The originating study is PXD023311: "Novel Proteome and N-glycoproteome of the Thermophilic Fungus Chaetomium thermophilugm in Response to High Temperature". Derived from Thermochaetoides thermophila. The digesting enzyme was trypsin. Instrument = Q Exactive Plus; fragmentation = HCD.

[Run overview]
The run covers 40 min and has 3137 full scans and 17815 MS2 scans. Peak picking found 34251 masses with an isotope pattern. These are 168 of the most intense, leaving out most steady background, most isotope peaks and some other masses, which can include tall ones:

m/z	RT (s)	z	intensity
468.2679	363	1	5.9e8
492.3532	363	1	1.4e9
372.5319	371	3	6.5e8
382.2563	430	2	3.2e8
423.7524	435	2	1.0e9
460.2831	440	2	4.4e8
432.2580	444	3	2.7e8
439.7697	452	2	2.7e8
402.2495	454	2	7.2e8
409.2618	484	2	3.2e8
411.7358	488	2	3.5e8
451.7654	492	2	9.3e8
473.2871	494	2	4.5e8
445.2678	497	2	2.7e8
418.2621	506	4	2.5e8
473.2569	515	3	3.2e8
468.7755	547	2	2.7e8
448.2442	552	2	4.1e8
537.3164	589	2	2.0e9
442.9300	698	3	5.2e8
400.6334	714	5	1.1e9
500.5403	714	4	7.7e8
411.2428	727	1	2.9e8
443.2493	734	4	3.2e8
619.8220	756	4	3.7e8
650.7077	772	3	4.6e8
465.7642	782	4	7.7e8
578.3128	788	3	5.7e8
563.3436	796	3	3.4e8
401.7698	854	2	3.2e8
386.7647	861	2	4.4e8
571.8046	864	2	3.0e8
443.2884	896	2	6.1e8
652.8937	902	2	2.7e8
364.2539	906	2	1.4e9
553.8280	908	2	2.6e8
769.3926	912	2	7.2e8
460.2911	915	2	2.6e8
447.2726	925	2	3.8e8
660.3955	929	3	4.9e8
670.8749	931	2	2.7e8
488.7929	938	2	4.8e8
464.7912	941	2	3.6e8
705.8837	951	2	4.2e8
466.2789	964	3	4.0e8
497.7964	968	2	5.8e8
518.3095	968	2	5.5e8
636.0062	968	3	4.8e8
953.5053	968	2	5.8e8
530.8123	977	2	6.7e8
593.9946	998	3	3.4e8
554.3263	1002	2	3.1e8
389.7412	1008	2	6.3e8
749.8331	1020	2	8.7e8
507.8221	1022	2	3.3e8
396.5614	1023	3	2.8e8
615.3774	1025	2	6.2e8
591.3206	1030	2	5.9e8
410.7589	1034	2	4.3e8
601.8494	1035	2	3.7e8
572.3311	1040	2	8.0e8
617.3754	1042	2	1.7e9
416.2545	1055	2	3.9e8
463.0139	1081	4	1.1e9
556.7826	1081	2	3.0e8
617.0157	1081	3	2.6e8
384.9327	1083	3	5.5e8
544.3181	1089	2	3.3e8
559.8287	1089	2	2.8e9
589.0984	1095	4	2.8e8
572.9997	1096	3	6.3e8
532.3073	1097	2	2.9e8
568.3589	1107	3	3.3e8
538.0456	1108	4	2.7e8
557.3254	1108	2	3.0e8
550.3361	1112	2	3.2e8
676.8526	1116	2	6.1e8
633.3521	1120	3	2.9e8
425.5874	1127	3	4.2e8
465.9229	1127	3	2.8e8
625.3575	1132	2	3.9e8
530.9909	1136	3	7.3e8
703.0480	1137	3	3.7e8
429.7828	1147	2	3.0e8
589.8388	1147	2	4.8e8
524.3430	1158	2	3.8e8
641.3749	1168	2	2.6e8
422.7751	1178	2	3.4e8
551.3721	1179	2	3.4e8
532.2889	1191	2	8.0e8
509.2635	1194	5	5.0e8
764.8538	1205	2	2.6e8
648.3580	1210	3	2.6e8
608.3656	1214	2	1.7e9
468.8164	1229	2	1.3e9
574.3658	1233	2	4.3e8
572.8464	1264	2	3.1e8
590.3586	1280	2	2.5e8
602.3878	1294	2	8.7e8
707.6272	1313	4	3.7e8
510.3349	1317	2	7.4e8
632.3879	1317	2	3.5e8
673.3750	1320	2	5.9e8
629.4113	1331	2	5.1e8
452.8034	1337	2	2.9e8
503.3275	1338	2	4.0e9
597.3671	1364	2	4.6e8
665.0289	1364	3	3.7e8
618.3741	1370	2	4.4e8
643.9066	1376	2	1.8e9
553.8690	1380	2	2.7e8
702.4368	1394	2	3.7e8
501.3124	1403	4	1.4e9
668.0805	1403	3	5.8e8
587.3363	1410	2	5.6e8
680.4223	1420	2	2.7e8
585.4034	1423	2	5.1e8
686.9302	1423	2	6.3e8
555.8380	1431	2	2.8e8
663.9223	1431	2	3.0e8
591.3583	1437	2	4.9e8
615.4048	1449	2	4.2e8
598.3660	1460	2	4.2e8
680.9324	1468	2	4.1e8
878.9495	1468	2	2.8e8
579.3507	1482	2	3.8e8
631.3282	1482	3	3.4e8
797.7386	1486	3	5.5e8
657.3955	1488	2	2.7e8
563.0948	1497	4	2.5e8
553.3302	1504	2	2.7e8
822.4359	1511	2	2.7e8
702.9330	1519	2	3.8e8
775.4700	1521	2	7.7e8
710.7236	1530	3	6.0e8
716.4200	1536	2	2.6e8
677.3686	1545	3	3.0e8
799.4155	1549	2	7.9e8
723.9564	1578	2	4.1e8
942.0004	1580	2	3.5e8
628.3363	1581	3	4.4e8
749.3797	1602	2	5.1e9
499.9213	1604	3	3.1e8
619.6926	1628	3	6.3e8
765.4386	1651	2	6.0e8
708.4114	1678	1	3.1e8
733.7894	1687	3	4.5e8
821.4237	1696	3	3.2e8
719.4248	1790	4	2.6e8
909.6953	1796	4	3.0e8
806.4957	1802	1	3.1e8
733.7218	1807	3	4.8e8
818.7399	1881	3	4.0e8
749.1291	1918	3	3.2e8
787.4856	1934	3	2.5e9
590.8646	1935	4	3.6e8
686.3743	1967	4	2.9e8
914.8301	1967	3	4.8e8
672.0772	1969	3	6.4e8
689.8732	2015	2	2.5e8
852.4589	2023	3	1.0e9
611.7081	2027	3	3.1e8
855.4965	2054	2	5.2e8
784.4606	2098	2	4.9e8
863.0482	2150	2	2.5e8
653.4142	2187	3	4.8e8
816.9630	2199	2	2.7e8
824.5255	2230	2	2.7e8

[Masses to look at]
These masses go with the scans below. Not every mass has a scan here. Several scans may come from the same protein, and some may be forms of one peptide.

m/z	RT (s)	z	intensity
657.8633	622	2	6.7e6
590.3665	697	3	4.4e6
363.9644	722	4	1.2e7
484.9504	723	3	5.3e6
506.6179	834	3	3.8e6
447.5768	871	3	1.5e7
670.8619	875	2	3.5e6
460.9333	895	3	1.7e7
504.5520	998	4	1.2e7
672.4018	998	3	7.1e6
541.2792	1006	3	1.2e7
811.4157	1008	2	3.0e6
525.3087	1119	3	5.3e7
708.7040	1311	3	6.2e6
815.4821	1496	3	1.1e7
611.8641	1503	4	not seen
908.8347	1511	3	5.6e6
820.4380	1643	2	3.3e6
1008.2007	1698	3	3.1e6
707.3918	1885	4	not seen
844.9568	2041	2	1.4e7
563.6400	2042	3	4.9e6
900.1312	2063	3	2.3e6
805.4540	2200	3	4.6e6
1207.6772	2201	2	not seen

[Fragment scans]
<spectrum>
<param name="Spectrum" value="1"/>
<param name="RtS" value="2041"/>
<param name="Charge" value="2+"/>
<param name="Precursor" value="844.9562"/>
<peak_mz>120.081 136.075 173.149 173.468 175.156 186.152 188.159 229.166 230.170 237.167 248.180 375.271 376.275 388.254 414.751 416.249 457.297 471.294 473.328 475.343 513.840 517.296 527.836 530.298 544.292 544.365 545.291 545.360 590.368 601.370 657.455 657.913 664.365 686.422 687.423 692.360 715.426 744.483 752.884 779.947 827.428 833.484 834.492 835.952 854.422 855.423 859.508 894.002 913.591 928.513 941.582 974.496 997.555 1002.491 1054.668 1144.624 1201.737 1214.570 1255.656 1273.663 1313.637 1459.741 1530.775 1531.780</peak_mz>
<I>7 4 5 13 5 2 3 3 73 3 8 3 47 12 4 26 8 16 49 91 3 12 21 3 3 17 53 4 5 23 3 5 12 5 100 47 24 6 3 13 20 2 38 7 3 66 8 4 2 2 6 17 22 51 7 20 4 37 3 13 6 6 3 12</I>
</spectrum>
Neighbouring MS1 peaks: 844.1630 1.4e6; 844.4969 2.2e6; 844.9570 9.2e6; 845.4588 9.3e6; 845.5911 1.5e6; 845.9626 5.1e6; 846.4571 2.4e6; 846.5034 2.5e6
Sequence: [TMT6plex]-WEFYFPDVK[TMT6plex]
Conf.: secure, 99%
Also possible: none
Ions assigned: 120.08 [imm. F]; 136.08 [imm. Y]; 230.17 [intact tag]; 376.28 [y1]; 388.25 [a1]; 416.25 [b1]; 475.34 [y2]; 517.30 [a2]; 545.29 [b2]; 590.37 [y3]; 664.37 [a3]; 687.42 [y4]; 692.36 [b3]; 827.43 [a4]; 834.49 [y5]; 835.95 [parent-H2O++]; 855.42 [b4]; 974.50 [a5]; 997.56 [y6]; 1002.49 [b5]; 1144.62 [y7]; 1214.57 [b7]; 1255.66 [y8-H2O]; 1273.66 [y8]; 1313.64 [b8]

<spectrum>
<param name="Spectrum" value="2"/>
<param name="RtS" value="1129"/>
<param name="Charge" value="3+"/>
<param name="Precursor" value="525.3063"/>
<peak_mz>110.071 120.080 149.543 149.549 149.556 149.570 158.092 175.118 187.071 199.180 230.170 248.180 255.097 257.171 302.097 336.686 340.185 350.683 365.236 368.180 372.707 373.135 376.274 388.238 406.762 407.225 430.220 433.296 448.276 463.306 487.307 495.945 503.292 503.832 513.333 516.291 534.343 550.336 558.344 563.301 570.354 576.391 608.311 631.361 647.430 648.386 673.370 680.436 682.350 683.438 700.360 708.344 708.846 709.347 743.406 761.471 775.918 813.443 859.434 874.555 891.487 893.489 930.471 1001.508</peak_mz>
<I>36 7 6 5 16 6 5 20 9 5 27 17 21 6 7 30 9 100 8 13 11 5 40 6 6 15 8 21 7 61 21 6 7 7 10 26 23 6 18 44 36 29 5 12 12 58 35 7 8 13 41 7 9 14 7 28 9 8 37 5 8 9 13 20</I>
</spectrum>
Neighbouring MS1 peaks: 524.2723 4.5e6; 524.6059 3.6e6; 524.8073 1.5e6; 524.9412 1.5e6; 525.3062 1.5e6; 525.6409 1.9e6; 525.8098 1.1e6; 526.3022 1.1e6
Sequence: [TMT6plex]-AFN[Deamidated]HLINTGK[TMT6plex]
Conf.: secure, 99%
Also possible: none
Ions assigned: 110.07 [imm. H]; 120.08 [imm. F]; 230.17 [intact tag]; 350.68 [b4++]; 376.27 [y1]; 407.23 [b5++]; 433.30 [y2]; 448.28 [b2]; 534.34 [y3]; 563.30 [b3]; 631.36 [y4-NH3]; 648.39 [y4]; 682.35 [b4-H2O]; 700.36 [b4]; 761.47 [y5]; 813.44 [b5]; 874.56 [y6]

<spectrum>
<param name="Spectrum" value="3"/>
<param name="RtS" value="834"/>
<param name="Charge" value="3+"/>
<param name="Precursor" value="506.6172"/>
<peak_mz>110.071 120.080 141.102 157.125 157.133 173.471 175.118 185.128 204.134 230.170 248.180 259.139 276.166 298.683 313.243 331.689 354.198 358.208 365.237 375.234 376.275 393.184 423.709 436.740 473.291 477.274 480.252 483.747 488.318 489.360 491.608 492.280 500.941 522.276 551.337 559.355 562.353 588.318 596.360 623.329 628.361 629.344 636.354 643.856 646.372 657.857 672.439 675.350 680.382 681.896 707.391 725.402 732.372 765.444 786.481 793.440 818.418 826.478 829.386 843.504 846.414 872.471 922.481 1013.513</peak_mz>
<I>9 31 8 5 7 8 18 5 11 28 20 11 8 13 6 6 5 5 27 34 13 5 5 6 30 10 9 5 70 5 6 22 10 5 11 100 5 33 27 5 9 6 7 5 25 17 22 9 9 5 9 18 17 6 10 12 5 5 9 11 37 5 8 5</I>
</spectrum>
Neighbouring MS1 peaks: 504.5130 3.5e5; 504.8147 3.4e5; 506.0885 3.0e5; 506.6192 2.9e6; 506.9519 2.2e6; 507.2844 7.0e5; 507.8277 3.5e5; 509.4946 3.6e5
Sequence: DK[TMT6plex]DSGNLAIVTR
Conf.: probable, 90%
Also possible: none
Ions assigned: 157.13 [internal-LA-CO]; 175.12 [y1]; 185.13 [internal-LA]; 230.17 [intact tag]; 259.14 [y2-NH3]; 276.17 [y2]; 358.21 [y3-NH3]; 375.23 [y3]; 423.71 [b6++]; 473.29 [b2]; 480.25 [b7++]; 488.32 [y4]; 500.94 [parent-NH3+++]; 559.36 [y5]; 588.32 [b3]; 672.44 [y6]; 675.35 [b4]; 732.37 [b5]; 786.48 [y7]; 818.42 [a6]; 826.48 [y8-NH3]; 829.39 [b6-NH3]; 843.50 [y8]; 846.41 [b6]; 1013.51 [b8-NH3]

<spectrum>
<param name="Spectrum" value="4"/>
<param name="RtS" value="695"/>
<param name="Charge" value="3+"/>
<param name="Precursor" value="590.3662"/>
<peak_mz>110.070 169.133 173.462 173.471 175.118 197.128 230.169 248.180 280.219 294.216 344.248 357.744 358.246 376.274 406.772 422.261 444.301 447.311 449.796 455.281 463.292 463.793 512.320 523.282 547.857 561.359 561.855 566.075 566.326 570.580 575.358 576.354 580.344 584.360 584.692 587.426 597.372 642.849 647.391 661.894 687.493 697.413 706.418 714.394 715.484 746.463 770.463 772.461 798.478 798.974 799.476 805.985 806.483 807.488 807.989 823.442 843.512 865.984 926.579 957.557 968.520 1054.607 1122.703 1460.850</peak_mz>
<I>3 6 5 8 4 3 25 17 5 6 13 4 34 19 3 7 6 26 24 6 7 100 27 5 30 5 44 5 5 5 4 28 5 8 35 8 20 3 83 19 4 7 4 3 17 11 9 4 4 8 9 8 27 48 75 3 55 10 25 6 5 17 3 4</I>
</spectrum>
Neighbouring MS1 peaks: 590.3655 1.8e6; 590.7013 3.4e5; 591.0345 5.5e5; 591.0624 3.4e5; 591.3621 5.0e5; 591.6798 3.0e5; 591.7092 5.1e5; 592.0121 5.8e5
Sequence: [TMT6plex]-K[TMT6plex]QPNPVAEAK[TMT6plex]
Conf.: secure, 99%
Also possible: none
Ions assigned: 169.13 [internal-PV-CO]; 197.13 [internal-PV]; 230.17 [intact tag]; 294.22 [b1++]; 358.25 [b2++]; 376.27 [y1]; 406.77 [b3++]; 422.26 [y6++]; 447.31 [y2]; 455.28 [b4-NH3++]; 463.79 [b4++]; 512.32 [b5++]; 561.86 [b6++]; 576.35 [y3]; 584.36 [parent-H2O+++]; 584.69 [parent-NH3+++]; 587.43 [b1]; 597.37 [b7++]; 647.39 [y4]; 661.89 [b8++]; 687.49 [a2]; 697.41 [b9++]; 715.48 [b2]; 746.46 [y5]; 843.51 [y6]; 926.58 [b4]; 957.56 [y7]; 1054.61 [y8]; 1122.70 [b6]

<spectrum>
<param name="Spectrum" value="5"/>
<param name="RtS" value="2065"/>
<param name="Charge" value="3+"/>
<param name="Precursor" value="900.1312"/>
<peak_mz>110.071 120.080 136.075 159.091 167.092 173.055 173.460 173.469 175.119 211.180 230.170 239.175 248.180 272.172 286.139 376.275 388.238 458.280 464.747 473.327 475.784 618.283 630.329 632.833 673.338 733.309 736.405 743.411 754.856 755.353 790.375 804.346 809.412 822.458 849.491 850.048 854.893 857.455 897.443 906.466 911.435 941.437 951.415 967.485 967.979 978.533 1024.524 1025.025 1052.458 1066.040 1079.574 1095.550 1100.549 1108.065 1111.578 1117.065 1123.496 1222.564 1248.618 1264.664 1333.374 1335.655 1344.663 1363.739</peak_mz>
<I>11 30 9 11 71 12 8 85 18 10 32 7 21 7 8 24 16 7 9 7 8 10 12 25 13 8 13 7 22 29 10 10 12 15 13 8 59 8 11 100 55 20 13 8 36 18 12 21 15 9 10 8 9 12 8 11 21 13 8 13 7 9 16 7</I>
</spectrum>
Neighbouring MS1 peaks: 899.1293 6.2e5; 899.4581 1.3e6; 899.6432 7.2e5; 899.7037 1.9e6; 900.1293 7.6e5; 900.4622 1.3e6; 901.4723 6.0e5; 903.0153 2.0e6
Sequence: [TMT6plex]-TLEYLETQGVLVATFADEGQER
Conf.: secure, 99%
Also possible: none
Ions assigned: 120.08 [imm. F]; 136.08 [imm. Y]; 175.12 [y1]; 230.17 [intact tag]; 618.28 [y5]; 733.31 [y6]; 736.41 [b4]; 804.35 [y7]; 849.49 [b5]; 951.42 [y8]; 978.53 [b6]; 1052.46 [y9]; 1079.57 [b7]; 1123.50 [y10]; 1222.56 [y11]; 1264.66 [b9]; 1335.66 [y12]; 1363.74 [b10]

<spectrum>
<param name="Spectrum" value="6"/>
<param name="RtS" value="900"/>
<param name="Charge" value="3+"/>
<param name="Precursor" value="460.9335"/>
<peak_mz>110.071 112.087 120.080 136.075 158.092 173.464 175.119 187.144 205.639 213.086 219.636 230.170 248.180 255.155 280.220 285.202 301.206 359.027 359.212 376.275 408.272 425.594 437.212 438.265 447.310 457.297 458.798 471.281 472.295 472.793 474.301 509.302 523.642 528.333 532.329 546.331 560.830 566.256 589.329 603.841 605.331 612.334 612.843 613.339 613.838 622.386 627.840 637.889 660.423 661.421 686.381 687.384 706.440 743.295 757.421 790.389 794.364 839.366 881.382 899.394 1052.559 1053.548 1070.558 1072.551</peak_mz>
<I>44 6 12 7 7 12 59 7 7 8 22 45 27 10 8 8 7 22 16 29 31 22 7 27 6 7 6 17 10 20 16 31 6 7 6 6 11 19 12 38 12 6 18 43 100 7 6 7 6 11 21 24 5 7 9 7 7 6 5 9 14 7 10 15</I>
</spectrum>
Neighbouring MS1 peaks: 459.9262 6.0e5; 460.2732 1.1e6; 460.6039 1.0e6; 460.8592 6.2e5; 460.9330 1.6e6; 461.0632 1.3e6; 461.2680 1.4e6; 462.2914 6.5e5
Sequence: [TMT6plex]-K[TMT6plex]IDEFDR
Conf.: uncertain, 45%
Also possible: [TMT6plex]-K[TMT6plex]LDEFDR (uncertain, 45%)
Ions assigned, assuming the first: 112.09 [imm. R-NH3]; 120.08 [imm. F]; 158.09 [y1-NH3]; 175.12 [y1]; 230.17 [intact tag]; 408.27 [b3++]; 437.21 [y3]; 472.79 [b4++]; 546.33 [b5++]; 566.26 [y4]; 603.84 [b6++]; 794.36 [y6]

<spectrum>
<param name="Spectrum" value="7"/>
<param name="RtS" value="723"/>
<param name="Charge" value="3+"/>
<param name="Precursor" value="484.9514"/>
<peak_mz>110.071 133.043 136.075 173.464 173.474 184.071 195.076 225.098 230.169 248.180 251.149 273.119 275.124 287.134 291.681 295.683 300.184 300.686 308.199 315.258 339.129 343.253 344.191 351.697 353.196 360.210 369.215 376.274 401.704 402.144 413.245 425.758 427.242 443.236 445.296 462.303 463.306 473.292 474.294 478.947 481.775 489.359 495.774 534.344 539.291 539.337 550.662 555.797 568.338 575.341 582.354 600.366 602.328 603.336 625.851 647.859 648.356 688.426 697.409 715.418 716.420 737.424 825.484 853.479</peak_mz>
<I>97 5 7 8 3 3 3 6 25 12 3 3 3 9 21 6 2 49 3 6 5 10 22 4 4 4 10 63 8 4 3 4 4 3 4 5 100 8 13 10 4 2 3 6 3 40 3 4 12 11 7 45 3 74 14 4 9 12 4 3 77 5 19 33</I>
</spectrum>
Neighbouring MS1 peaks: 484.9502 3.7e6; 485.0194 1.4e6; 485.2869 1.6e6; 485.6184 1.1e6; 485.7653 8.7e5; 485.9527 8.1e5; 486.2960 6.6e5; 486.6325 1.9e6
Sequence: [TMT6plex]-IMELHHSK[TMT6plex]
Conf.: secure, 99%
Also possible: none
Ions assigned: 110.07 [imm. H]; 225.10 [internal-HS]; 230.17 [intact tag]; 251.15 [internal-LH]; 275.12 [internal-HH]; 291.68 [y3-H2O++]; 300.69 [y3++]; 315.26 [a1]; 343.25 [b1]; 360.21 [y4-H2O++]; 369.22 [y4++]; 376.27 [y1]; 425.76 [y5++]; 427.24 [b5++]; 445.30 [y2-H2O]; 463.31 [y2]; 474.29 [b2]; 478.95 [parent-H2O+++]; 495.77 [b6++]; 539.29 [b7++]; 555.80 [y7++]; 575.34 [a3]; 582.35 [y3-H2O]; 600.37 [y3]; 603.34 [b3]; 688.43 [a4]; 716.42 [b4]; 737.42 [y4]; 825.48 [a5]; 853.48 [b5]

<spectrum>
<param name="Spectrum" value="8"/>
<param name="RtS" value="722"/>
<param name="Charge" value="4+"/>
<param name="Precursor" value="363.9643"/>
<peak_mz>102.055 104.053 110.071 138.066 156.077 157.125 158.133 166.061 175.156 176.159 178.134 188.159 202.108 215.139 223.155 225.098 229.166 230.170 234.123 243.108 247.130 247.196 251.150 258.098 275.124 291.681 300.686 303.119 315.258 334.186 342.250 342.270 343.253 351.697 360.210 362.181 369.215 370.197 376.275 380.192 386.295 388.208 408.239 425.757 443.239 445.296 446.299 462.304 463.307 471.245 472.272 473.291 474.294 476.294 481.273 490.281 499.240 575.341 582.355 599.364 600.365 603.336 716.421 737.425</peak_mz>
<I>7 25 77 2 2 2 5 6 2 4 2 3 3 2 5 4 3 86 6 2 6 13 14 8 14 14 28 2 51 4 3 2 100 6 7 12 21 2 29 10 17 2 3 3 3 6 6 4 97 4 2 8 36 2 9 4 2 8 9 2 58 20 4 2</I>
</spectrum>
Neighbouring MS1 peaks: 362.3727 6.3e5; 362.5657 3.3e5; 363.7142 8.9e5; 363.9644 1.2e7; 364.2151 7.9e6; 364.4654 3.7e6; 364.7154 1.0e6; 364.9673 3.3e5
The same neutral mass as scan 7, at another charge and at about the same time. Recurring here: that scan's b4, y1, y2, y3, y3++, y4, y4++ and y5++.
Sequence: [TMT6plex]-IMELHHSK[TMT6plex]
Conf.: secure, 99%
Also possible: none
Ions assigned: 102.06 [imm. E]; 104.05 [imm. M]; 110.07 [imm. H]; 223.16 [y2-H2O++]; 225.10 [internal-HS]; 230.17 [intact tag]; 247.13 [internal-HH-CO]; 251.15 [internal-LH]; 275.12 [internal-HH]; 291.68 [y3-H2O++]; 300.69 [y3++]; 315.26 [a1]; 343.25 [b1]; 360.21 [y4-H2O++]; 362.18 [internal-ELH-H2O]; 369.22 [y4++]; 376.28 [y1]; 380.19 [internal-ELH]; 388.21 [internal-LHH]; 425.76 [y5++]; 445.30 [y2-H2O]; 446.30 [a2]; 463.31 [y2]; 474.29 [b2]; 481.27 [y6-H2O++]; 490.28 [y6++]; 575.34 [a3]; 582.36 [y3-H2O]; 600.37 [y3]; 603.34 [b3]; 716.42 [b4]; 737.43 [y4]

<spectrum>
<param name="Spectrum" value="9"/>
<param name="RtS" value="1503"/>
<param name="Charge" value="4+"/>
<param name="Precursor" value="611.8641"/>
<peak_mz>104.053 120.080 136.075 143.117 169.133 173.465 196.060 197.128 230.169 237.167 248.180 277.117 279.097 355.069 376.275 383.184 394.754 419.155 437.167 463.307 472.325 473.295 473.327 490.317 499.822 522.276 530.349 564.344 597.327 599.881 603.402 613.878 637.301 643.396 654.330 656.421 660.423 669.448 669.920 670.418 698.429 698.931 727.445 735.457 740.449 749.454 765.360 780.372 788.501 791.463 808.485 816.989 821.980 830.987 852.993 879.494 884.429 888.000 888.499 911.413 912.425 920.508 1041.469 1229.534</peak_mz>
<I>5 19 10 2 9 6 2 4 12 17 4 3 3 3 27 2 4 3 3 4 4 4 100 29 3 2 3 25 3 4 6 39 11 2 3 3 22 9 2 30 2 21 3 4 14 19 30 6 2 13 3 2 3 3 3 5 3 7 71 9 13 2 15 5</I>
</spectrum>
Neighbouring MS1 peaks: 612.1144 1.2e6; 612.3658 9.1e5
Sequence: [TMT6plex]-NSK[TMT6plex]PLEVIGTYDPVPK[TMT6plex]
Conf.: secure, 99%
Also possible: none
Ions assigned: 136.08 [imm. Y]; 169.13 [internal-PV-CO]; 197.13 [internal-PV]; 230.17 [intact tag]; 237.17 [y2++]; 279.10 [internal-YD]; 376.28 [y1]; 394.75 [b3++]; 437.17 [internal-GTYD]; 473.33 [y2]; 499.82 [b5++]; 564.34 [b6++]; 613.88 [b7++]; 669.45 [y4]; 670.42 [b8++]; 698.93 [b9++]; 740.45 [b10-H2O++]; 749.45 [b10++]; 788.50 [b3]; 821.98 [b11-H2O++]; 830.99 [b11++]; 879.49 [b12-H2O++]; 888.50 [b12++]
Probable second peptide in the scan: [TMT6plex]-EYDQFEMGLNK[TMT6plex], 3+, precursor 611.31. Ions: 490.32 [y2]; 522.28 [b2]; 603.40 [y3]; 637.30 [b3]; 660.42 [y4]; 765.36 [b4]; 791.46 [y5]; 912.43 [b5]; 920.51 [y6]; 1041.47 [b6]; 1229.53 [b8]

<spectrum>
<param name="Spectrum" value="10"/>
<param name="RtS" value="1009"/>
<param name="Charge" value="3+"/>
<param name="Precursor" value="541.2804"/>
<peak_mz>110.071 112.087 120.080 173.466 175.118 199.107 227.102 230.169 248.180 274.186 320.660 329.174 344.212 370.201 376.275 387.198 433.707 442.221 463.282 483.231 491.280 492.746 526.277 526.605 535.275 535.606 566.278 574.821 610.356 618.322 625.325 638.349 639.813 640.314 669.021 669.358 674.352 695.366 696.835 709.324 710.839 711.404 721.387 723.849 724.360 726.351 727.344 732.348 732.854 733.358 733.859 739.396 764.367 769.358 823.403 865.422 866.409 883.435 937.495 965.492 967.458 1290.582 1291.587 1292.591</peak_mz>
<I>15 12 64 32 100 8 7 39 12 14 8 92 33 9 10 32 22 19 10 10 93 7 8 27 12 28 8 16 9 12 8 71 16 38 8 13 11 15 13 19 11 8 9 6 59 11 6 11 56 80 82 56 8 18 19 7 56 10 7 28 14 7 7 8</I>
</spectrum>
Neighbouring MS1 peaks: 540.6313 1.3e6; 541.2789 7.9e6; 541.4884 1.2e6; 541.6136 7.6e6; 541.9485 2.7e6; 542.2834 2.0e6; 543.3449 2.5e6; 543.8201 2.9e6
Sequence: [TMT6plex]-NFFTPENRPDR
Conf.: secure, 99%
Also possible: none
Ions assigned: 112.09 [imm. R-NH3]; 120.08 [imm. F]; 175.12 [y1]; 199.11 [internal-TP]; 227.10 [internal-PE]; 230.17 [intact tag]; 320.66 [y5-NH3++]; 329.17 [y5++]; 344.21 [b1]; 387.20 [y3]; 433.71 [y7-NH3++]; 442.22 [y7++]; 463.28 [a2]; 483.23 [internal-NRPD]; 491.28 [b2]; 492.75 [y8++]; 526.28 [y4-NH3]; 535.28 [parent-H2O+++]; 535.61 [parent-NH3+++]; 566.28 [y9++]; 610.36 [a3]; 618.32 [b8++]; 638.35 [b3]; 639.81 [y10++]; 640.31 [y5-NH3]; 709.32 [internal-PENRPD]; 711.40 [a4]; 721.39 [b4-H2O]; 724.36 [b10++]; 739.40 [b4]; 769.36 [y6-NH3]; 865.42 [y7-H2O]; 866.41 [y7-NH3]; 883.44 [y7]; 937.50 [a6]; 965.49 [b6]; 967.46 [y8-NH3]

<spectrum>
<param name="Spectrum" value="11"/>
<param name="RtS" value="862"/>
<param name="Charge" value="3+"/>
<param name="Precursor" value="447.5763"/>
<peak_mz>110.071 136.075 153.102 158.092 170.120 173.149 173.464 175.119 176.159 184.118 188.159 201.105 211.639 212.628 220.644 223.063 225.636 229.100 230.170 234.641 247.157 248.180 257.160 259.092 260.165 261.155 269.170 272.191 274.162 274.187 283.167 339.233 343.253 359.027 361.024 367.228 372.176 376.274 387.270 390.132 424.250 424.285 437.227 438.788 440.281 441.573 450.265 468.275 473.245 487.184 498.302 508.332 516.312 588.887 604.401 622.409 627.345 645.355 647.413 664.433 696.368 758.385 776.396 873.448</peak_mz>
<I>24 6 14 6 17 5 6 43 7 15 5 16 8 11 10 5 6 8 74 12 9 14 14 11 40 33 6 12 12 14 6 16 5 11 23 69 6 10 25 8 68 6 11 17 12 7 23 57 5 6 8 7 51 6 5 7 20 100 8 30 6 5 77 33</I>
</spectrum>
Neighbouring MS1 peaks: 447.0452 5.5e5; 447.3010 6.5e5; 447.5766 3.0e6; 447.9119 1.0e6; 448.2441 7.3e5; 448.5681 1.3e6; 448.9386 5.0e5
Sequence: [TMT6plex]-HTPMEEIVR
Conf.: secure, 99%
Also possible: none
Ions assigned: 110.07 [imm. H]; 158.09 [y1-NH3]; 175.12 [y1]; 184.12 [b1++]; 201.11 [internal-PM-CO]; 225.64 [b2-H2O++]; 229.10 [internal-PM]; 230.17 [intact tag]; 234.64 [b2++]; 257.16 [y2-NH3]; 259.09 [internal-EE]; 274.16 [b3-H2O++]; 274.19 [y2]; 283.17 [b3++]; 339.23 [a1]; 367.23 [b1]; 372.18 [internal-EEI]; 387.27 [y3]; 390.13 [internal-MEE]; 437.23 [y7++]; 440.28 [a2]; 441.57 [parent-H2O+++]; 450.27 [b2-H2O]; 468.28 [b2]; 487.18 [internal-PMEE]; 498.30 [y4-H2O]; 516.31 [y4]; 627.35 [y5-H2O]; 645.36 [y5]; 696.37 [b4]; 758.39 [y6-H2O]; 776.40 [y6]; 873.45 [y7]

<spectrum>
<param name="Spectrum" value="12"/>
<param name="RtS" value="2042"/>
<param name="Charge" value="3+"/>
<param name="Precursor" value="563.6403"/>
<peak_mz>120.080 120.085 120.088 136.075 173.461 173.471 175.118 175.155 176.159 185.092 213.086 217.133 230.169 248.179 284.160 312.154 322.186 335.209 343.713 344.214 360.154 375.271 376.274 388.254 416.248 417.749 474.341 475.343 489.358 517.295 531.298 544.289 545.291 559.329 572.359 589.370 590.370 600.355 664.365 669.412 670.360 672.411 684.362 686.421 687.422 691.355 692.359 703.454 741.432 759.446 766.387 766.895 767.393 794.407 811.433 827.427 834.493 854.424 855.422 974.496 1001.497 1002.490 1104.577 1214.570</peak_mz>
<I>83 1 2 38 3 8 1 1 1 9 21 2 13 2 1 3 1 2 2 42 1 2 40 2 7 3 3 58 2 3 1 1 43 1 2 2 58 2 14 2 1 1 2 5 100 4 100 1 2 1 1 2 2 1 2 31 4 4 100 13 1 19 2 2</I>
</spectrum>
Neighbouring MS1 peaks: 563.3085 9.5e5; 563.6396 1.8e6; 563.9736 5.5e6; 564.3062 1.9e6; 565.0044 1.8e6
Same neutral mass as scan 1, at another charge and at about the same time. The peaks in common include that scan's b4, b5, b7, y1, y2, y3, y4 and y5.
Sequence: [TMT6plex]-WEFYFPDVK[TMT6plex]
Conf.: secure, 99%
Also possible: none
Ions assigned: 120.08 [imm. F]; 136.08 [imm. Y]; 185.09 [internal-PD-CO]; 213.09 [internal-PD]; 230.17 [intact tag]; 312.15 [internal-PDV]; 335.21 [y4-H2O++]; 344.21 [y4++]; 360.15 [internal-FPD]; 376.27 [y1]; 388.25 [a1]; 416.25 [b1]; 417.75 [y5++]; 475.34 [y2]; 517.30 [a2]; 545.29 [b2]; 572.36 [y3-H2O]; 590.37 [y3]; 664.37 [a3]; 669.41 [y4-H2O]; 687.42 [y4]; 692.36 [b3]; 827.43 [a4]; 834.49 [y5]; 855.42 [b4]; 974.50 [a5]; 1002.49 [b5]; 1214.57 [b7]

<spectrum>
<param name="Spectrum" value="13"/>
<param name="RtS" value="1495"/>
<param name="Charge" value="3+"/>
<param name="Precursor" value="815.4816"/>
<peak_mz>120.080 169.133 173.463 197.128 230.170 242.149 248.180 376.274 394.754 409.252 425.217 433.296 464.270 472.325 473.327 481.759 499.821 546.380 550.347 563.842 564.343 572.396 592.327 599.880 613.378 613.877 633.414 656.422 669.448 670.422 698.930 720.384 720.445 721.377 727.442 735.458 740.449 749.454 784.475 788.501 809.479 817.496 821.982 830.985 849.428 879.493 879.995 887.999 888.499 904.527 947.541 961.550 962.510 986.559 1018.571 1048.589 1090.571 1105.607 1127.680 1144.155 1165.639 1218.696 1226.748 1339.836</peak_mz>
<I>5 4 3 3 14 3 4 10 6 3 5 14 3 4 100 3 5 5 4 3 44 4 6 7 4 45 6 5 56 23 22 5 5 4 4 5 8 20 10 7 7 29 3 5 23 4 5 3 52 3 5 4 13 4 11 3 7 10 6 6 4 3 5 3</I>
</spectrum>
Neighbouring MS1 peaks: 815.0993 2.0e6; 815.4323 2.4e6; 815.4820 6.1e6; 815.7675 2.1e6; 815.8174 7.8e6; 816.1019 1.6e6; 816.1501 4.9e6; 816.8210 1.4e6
Same neutral mass as scan 9, in a different charge state and at about the same time. Recurring here: that scan's b8++, b9++, b10++, b11++, b12++, y1, y2 and y4.
Sequence: [TMT6plex]-NSK[TMT6plex]PLEVIGTYDPVPK[TMT6plex]
Conf.: secure, 99%
Also possible: none
Ions assigned: 169.13 [internal-PV-CO]; 197.13 [internal-PV]; 230.17 [intact tag]; 376.27 [y1]; 394.75 [b3++]; 473.33 [y2]; 499.82 [b5++]; 564.34 [b6++]; 572.40 [y3]; 613.88 [b7++]; 669.45 [y4]; 670.42 [b8++]; 698.93 [b9++]; 740.45 [b10-H2O++]; 749.45 [b10++]; 784.48 [y5]; 788.50 [b3]; 809.48 [parent-H2O+++]; 821.98 [b11-H2O++]; 830.99 [b11++]; 879.49 [b12-H2O++]; 880.00 [b12-H2O++ 13C]; 888.50 [b12++]; 947.54 [y6]; 986.56 [b14++]; 1048.59 [y7]; 1105.61 [y8]; 1127.68 [b6]; 1218.70 [y9]; 1226.75 [b7]; 1339.84 [b8]

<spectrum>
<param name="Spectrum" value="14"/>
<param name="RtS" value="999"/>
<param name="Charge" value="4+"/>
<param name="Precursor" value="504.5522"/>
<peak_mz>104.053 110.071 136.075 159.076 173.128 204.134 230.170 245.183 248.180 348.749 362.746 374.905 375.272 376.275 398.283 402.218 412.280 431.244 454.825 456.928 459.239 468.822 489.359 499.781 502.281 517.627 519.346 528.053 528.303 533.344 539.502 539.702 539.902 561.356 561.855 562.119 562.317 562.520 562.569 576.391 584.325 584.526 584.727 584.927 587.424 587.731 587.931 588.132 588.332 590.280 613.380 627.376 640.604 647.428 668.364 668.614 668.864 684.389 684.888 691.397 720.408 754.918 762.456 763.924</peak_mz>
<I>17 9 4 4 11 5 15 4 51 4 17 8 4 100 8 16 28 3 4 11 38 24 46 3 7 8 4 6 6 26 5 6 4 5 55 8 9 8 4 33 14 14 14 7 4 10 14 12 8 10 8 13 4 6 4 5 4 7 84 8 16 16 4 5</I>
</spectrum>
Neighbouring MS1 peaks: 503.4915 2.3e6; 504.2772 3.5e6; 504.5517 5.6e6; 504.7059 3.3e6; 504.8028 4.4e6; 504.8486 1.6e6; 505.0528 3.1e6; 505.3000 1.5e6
Sequence: [TMT6plex]-K[TMT6plex]HVIEGMDASLK[TMT6plex]
Conf.: secure, 99%
Also possible: none
Ions assigned: 104.05 [imm. M]; 110.07 [imm. H]; 159.08 [internal-AS]; 230.17 [intact tag]; 245.18 [y2++]; 362.75 [b2++]; 374.91 [b6+++]; 376.28 [y1]; 412.28 [b3++]; 456.93 [b8+++]; 468.82 [b4++]; 489.36 [y2]; 533.34 [b5++]; 561.86 [b6++]; 576.39 [y3]; 587.42 [b1]; 627.38 [b7++]; 647.43 [y4]; 684.89 [b8++]; 720.41 [b9++]; 754.92 [b10-H2O++]; 762.46 [y5]; 763.92 [b10++]

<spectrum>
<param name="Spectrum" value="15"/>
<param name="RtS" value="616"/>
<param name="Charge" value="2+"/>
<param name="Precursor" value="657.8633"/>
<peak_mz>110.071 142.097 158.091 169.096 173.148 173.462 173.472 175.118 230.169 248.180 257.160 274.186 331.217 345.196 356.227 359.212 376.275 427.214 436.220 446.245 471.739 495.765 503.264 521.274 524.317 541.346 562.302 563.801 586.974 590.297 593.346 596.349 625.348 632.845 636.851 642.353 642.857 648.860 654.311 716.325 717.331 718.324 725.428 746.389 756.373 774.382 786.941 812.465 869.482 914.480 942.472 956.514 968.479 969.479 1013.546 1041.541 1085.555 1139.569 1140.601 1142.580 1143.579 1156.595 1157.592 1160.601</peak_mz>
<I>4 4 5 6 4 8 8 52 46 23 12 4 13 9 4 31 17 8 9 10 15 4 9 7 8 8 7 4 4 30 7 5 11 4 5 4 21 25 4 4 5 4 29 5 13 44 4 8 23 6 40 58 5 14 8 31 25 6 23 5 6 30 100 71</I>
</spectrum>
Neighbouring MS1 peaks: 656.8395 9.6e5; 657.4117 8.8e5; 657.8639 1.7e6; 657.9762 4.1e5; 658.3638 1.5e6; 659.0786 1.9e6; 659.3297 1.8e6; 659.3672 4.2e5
Sequence: [TMT6plex]-ESGSPSPAVVR
Conf.: secure, 99%
Also possible: none
Ions assigned: 158.09 [y1-NH3]; 169.10 [internal-PA]; 175.12 [y1]; 230.17 [intact tag]; 257.16 [y2-NH3]; 274.19 [y2]; 331.22 [a1]; 356.23 [y3-NH3]; 359.21 [b1]; 446.25 [b2]; 503.26 [b3]; 524.32 [y5-NH3]; 541.35 [y5]; 562.30 [a4]; 590.30 [b4]; 648.86 [parent-H2O++]; 725.43 [y7]; 746.39 [a6]; 756.37 [b6-H2O]; 774.38 [b6]; 812.47 [y8]; 869.48 [y9]; 914.48 [a8]; 942.47 [b8]; 956.51 [y10]; 1013.55 [a9]; 1041.54 [b9]; 1140.60 [b10]

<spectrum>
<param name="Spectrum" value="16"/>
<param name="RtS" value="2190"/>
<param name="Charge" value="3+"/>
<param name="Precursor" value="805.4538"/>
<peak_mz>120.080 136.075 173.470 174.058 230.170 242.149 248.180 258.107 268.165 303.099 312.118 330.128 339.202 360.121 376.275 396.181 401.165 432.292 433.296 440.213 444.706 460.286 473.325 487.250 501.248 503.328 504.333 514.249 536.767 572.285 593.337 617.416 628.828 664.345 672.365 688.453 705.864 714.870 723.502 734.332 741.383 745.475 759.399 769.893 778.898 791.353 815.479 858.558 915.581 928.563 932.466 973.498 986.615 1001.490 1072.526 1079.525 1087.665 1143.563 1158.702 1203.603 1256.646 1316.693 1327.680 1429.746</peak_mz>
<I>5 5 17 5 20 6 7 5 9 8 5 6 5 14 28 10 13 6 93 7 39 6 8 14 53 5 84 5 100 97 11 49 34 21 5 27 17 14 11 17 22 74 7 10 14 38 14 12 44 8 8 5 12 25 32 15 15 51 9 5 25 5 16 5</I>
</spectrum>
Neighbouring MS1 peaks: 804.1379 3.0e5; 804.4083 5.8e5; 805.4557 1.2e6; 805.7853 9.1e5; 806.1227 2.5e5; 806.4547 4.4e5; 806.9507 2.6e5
Sequence: [TMT6plex]-DGSGGMGPLAALATAGLGAIAGK[TMT6plex]
Conf.: secure, 99%
Also possible: none
Ions assigned: 230.17 [intact tag]; 242.15 [internal-AGL]; 268.17 [internal-GPL]; 339.20 [internal-GPLA]; 376.28 [y1]; 433.30 [y2]; 504.33 [y3]; 617.42 [y4]; 688.45 [y5]; 734.33 [b6]; 745.48 [y6]; 791.35 [b7]; 858.56 [y7]; 915.58 [y8]; 973.50 [a9]; 986.62 [y9]; 1001.49 [b9]; 1072.53 [b10]; 1087.67 [y10]; 1143.56 [b11]; 1158.70 [y11]; 1256.65 [b12]; 1327.68 [b13]

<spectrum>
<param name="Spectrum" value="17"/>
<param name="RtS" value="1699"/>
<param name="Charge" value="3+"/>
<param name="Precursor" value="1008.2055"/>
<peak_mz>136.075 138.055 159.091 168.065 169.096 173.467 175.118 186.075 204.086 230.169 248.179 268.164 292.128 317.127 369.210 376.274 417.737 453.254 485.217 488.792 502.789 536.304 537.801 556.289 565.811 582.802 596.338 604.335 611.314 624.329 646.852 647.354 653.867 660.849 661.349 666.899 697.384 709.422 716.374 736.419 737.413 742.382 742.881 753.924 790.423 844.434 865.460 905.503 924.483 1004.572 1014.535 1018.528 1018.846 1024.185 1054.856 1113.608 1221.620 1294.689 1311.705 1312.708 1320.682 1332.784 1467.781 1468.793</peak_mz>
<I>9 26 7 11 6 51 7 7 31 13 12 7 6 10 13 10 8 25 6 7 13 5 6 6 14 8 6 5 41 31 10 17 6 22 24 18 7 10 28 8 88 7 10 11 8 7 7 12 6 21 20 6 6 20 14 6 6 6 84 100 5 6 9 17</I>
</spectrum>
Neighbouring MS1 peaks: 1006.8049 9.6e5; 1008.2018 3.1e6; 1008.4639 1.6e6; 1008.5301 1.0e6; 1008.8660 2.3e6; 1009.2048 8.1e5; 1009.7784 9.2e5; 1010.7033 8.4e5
Sequence: [TMT6plex]-EHGAIPAVC[Carbamidomethyl]GVYAGVPTVGLQPAEIMR at M+1
Conf.: probable, 90%
Also possible: none
Ions assigned: 136.08 [imm. Y]; 169.10 [internal-PA]; 175.12 [y1]; 230.17 [intact tag]; 268.16 [internal-PAV]; 292.13 [internal-YAG]; 317.13 [internal-VC[Carbamidomethyl]G]; 369.21 [b5++]; 417.74 [b6++]; 453.25 [b7++]; 485.22 [internal-PAVC[Carbamidomethyl]G]; 502.79 [b8++]; 582.80 [b9++]; 596.34 [a4]; 611.31 [b10++]; 624.33 [b4]; 647.35 [y12-H2O++]; 660.85 [b11++]; 661.35 [b11++ 13C]; 697.38 [y13-NH3++]; 709.42 [a5]; 716.37 [y6]; 737.41 [b5]; 742.38 [b12++]; 742.88 [b12++ 13C]; 844.43 [y7]; 905.50 [b7]; 1004.57 [b8]; 1014.54 [y9]; 1113.61 [y10]; 1221.62 [b10]; 1294.69 [y12-NH3]; 1311.71 [y12]; 1312.71 [y12 13C]; 1320.68 [b11]

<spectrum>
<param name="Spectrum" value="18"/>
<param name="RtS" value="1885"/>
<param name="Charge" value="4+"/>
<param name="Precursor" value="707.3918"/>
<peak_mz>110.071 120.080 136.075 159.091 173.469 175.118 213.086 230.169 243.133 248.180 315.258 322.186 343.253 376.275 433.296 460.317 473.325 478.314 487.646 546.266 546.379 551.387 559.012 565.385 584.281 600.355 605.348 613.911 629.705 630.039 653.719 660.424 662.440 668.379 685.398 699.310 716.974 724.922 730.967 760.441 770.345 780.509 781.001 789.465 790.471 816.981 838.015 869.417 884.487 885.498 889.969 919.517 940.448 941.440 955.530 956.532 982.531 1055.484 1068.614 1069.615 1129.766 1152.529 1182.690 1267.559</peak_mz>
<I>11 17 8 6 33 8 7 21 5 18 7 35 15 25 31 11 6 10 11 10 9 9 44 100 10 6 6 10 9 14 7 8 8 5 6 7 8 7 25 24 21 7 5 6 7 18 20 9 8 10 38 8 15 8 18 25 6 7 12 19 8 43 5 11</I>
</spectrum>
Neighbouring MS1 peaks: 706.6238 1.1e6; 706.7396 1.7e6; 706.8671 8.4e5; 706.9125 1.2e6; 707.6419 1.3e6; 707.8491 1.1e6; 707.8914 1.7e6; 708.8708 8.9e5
Sequence: [TMT6plex]-IIRPPLPLPPHVDPDAVADFDFR
Conf.: secure, 99%
Also possible: none
Ions assigned: 110.07 [imm. H]; 120.08 [imm. F]; 175.12 [y1]; 213.09 [internal-DP]; 230.17 [intact tag]; 315.26 [a1]; 322.19 [y2]; 343.25 [b1]; 460.32 [b6++]; 487.65 [b11+++]; 546.27 [internal-PPHVD]; 559.01 [b13+++]; 565.39 [b8++]; 584.28 [y4]; 613.91 [b9++]; 629.71 [b15+++]; 630.04 [b15+++ 13C]; 662.44 [b10++]; 699.31 [y5]; 730.97 [b11++]; 770.35 [y6]; 838.02 [b13++]; 869.42 [y7]; 940.45 [y8]; 1055.48 [y9]; 1129.77 [b8]; 1152.53 [y10]; 1267.56 [y11]

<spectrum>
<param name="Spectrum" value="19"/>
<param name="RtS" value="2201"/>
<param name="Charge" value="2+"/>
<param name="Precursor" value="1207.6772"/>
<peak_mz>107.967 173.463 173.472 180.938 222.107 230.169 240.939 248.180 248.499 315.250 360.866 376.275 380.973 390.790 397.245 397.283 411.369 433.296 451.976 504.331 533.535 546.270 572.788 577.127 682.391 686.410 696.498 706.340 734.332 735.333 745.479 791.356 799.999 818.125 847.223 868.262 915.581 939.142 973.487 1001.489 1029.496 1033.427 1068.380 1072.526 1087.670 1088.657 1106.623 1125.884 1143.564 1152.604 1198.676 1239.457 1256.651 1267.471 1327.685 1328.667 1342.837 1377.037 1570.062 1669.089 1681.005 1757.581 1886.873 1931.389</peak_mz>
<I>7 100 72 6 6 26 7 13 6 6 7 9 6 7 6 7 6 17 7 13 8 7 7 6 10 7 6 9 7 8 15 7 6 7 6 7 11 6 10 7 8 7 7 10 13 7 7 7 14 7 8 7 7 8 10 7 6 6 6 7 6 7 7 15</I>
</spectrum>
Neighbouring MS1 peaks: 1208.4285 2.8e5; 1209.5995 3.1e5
Same neutral mass as scan 16, in a different charge state and at about the same time. Recurring here: that scan's b12, b13, y1, y2, y3, y6, y8 and y10.
Sequence: [TMT6plex]-DGSGGMGPLAALATAGLGAIAGK[TMT6plex]
Conf.: secure, 99%
Also possible: none
Ions assigned: 230.17 [intact tag]; 376.28 [y1]; 433.30 [y2]; 504.33 [y3]; 546.27 [b4]; 706.34 [a6]; 734.33 [b6]; 745.48 [y6]; 791.36 [b7]; 915.58 [y8]; 1001.49 [b9]; 1072.53 [b10]; 1087.67 [y10]; 1143.56 [b11]; 1198.68 [parent-H2O++]; 1256.65 [b12]; 1327.69 [b13]; 1342.84 [y13]; 1681.01 [y17]

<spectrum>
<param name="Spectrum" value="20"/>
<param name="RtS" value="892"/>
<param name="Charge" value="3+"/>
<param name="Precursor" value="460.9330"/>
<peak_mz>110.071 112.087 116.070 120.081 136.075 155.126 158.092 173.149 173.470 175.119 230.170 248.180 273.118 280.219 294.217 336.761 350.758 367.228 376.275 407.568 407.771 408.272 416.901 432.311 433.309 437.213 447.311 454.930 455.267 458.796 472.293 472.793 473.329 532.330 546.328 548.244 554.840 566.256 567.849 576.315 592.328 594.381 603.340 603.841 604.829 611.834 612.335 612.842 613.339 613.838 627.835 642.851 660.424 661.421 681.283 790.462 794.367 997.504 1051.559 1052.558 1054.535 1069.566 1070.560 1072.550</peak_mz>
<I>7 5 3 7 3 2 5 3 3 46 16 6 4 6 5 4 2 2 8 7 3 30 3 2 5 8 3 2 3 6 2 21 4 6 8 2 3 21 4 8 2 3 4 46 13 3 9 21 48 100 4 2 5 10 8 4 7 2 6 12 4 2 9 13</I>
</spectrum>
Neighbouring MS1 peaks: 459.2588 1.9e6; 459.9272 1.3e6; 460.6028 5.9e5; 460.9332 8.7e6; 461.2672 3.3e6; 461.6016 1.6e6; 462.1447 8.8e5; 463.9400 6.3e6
Sequence: [TMT6plex]-K[TMT6plex]IDEFDR
Conf.: uncertain, 50%
Also possible: [TMT6plex]-K[TMT6plex]LDEFDR (uncertain, 50%)
Ions assigned, assuming the first: 112.09 [imm. R-NH3]; 120.08 [imm. F]; 158.09 [y1-NH3]; 175.12 [y1]; 230.17 [intact tag]; 273.12 [y2-NH3]; 294.22 [b1++]; 350.76 [b2++]; 408.27 [b3++]; 437.21 [y3]; 454.93 [parent-H2O+++]; 455.27 [parent-H2O+++ 13C]; 472.79 [b4++]; 546.33 [b5++]; 548.24 [y4-H2O]; 566.26 [y4]; 603.84 [b6++]; 681.28 [y5]; 794.37 [y6]

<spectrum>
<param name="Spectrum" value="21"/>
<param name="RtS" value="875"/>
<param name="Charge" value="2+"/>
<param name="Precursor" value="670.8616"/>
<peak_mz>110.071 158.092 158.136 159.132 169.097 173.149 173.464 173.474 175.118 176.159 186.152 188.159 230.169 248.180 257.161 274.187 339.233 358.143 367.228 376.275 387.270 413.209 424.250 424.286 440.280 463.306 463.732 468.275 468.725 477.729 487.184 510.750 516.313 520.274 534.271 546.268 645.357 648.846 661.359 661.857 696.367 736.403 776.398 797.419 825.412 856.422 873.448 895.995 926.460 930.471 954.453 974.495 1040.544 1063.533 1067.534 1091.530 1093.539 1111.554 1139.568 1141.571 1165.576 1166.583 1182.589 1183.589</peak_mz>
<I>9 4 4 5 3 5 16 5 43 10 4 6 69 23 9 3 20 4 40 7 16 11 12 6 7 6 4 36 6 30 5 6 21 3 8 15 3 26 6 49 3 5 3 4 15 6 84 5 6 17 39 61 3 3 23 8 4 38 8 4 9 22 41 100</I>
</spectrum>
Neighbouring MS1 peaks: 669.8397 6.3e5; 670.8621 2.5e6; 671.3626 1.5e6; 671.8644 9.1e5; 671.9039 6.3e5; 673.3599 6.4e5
Same neutral mass as scan 11, at another charge and at about the same time. Recurring here: that scan's b4, y1, y2, y3, y4, y5, y6 and y7.
Sequence: [TMT6plex]-HTPMEEIVR
Conf.: secure, 99%
Also possible: none
Ions assigned: 110.07 [imm. H]; 158.09 [y1-NH3]; 175.12 [y1]; 230.17 [intact tag]; 257.16 [y2-NH3]; 274.19 [y2]; 339.23 [a1]; 358.14 [internal-PME]; 367.23 [b1]; 387.27 [y3]; 413.21 [b5++]; 440.28 [a2]; 468.28 [b2]; 468.73 [b6-H2O++]; 477.73 [b6++]; 487.18 [internal-PMEE]; 516.31 [y4]; 534.27 [b7++]; 645.36 [y5]; 661.86 [parent-H2O++]; 696.37 [b4]; 776.40 [y6]; 797.42 [a5]; 825.41 [b5]; 856.42 [y7-NH3]; 873.45 [y7]; 926.46 [a6]; 954.45 [b6]; 974.50 [y8]; 1067.53 [b7]

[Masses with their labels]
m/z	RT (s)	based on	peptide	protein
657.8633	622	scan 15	[TMT6plex]-ESGSPSPAVVR	Carbohydrate kinase PfkB domain-containing protein (G0SBN7)
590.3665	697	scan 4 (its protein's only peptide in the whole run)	[TMT6plex]-K[TMT6plex]QPNPVAEAK[TMT6plex]	Uncharacterized protein (G0S662) (rests on one peptide)
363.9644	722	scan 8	[TMT6plex]-IMELHHSK[TMT6plex]	Superoxide dismutase (G0S339)
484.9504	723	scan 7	[TMT6plex]-IMELHHSK[TMT6plex]	Superoxide dismutase (G0S339)
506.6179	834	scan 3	DK[TMT6plex]DSGNLAIVTR	Superoxide dismutase (G0S339)
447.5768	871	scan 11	[TMT6plex]-HTPMEEIVR	Putative voltage-gated protein (G0SEH4)
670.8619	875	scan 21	[TMT6plex]-HTPMEEIVR	Putative voltage-gated protein (G0SEH4)
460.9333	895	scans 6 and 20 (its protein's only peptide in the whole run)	[TMT6plex]-K[TMT6plex]IDEFDR (I or L uncertain)	5'-3' RNA helicase-like protein (G0S163) (rests on one peptide)
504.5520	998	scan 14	[TMT6plex]-K[TMT6plex]HVIEGMDASLK[TMT6plex]	Putative voltage-gated protein (G0SEH4)
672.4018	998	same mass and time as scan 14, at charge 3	[TMT6plex]-K[TMT6plex]HVIEGMDASLK[TMT6plex]	Putative voltage-gated protein (G0SEH4)
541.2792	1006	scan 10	[TMT6plex]-NFFTPENRPDR	SURF1-like protein (G0S1C1)
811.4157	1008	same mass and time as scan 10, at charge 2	[TMT6plex]-NFFTPENRPDR	SURF1-like protein (G0S1C1)
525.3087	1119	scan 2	[TMT6plex]-AFN[Deamidated]HLINTGK[TMT6plex]	Putative voltage-gated protein (G0SEH4)
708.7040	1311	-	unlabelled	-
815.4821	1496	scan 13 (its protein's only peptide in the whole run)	[TMT6plex]-NSK[TMT6plex]PLEVIGTYDPVPK[TMT6plex]	Mitochondrial ribosomal protein s24-like protein (G0S0M5) (rests on one peptide)
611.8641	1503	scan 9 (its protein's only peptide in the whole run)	[TMT6plex]-NSK[TMT6plex]PLEVIGTYDPVPK[TMT6plex]	Mitochondrial ribosomal protein s24-like protein (G0S0M5) (rests on one peptide)
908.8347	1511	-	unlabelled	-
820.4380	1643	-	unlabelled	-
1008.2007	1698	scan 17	[TMT6plex]-EHGAIPAVC[Carbamidomethyl]GVYAGVPTVGLQPAEIMR at M+1	Carbohydrate kinase PfkB domain-containing protein (G0SBN7)
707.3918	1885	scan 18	[TMT6plex]-IIRPPLPLPPHVDPDAVADFDFR	SURF1-like protein (G0S1C1)
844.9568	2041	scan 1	[TMT6plex]-WEFYFPDVK[TMT6plex]	SURF1-like protein (G0S1C1)
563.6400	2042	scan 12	[TMT6plex]-WEFYFPDVK[TMT6plex]	SURF1-like protein (G0S1C1)
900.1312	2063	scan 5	[TMT6plex]-TLEYLETQGVLVATFADEGQER	Carbohydrate kinase PfkB domain-containing protein (G0SBN7)
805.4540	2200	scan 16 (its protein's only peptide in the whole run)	[TMT6plex]-DGSGGMGPLAALATAGLGAIAGK[TMT6plex]	DUF3824 domain-containing protein (G0S0G7) (rests on one peptide)
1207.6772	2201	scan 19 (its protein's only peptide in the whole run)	[TMT6plex]-DGSGGMGPLAALATAGLGAIAGK[TMT6plex]	DUF3824 domain-containing protein (G0S0G7) (rests on one peptide)

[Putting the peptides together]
- Scans 1, 10, 12 and 18: 3 peptides of SURF1-like protein (CTHT_0013070, G0S1C1, Chaetomium thermophilum). These scans cover residues 130-152 and 235-254 of its 341 residues.
- Scans 2, 11, 14 and 21: 3 peptides of Putative voltage-gated protein (CTHT_0063760, G0SEH4, Chaetomium thermophilum). These scans cover residues 111-122 and 140-158 of its 347 residues.
- Scans 3, 7 and 8: 2 peptides of Superoxide dismutase (CTHT_0019550, G0S339, Chaetomium thermophilum). These scans cover residues 52-59 and 162-173 of its 227 residues.
- Scans 5, 15 and 17: 3 peptides of Carbohydrate kinase PfkB domain-containing protein (CTHT_0054230, G0SBN7, Chaetomium thermophilum). These scans cover residues 79-105, 196-217 and 227-237 of its 818 residues.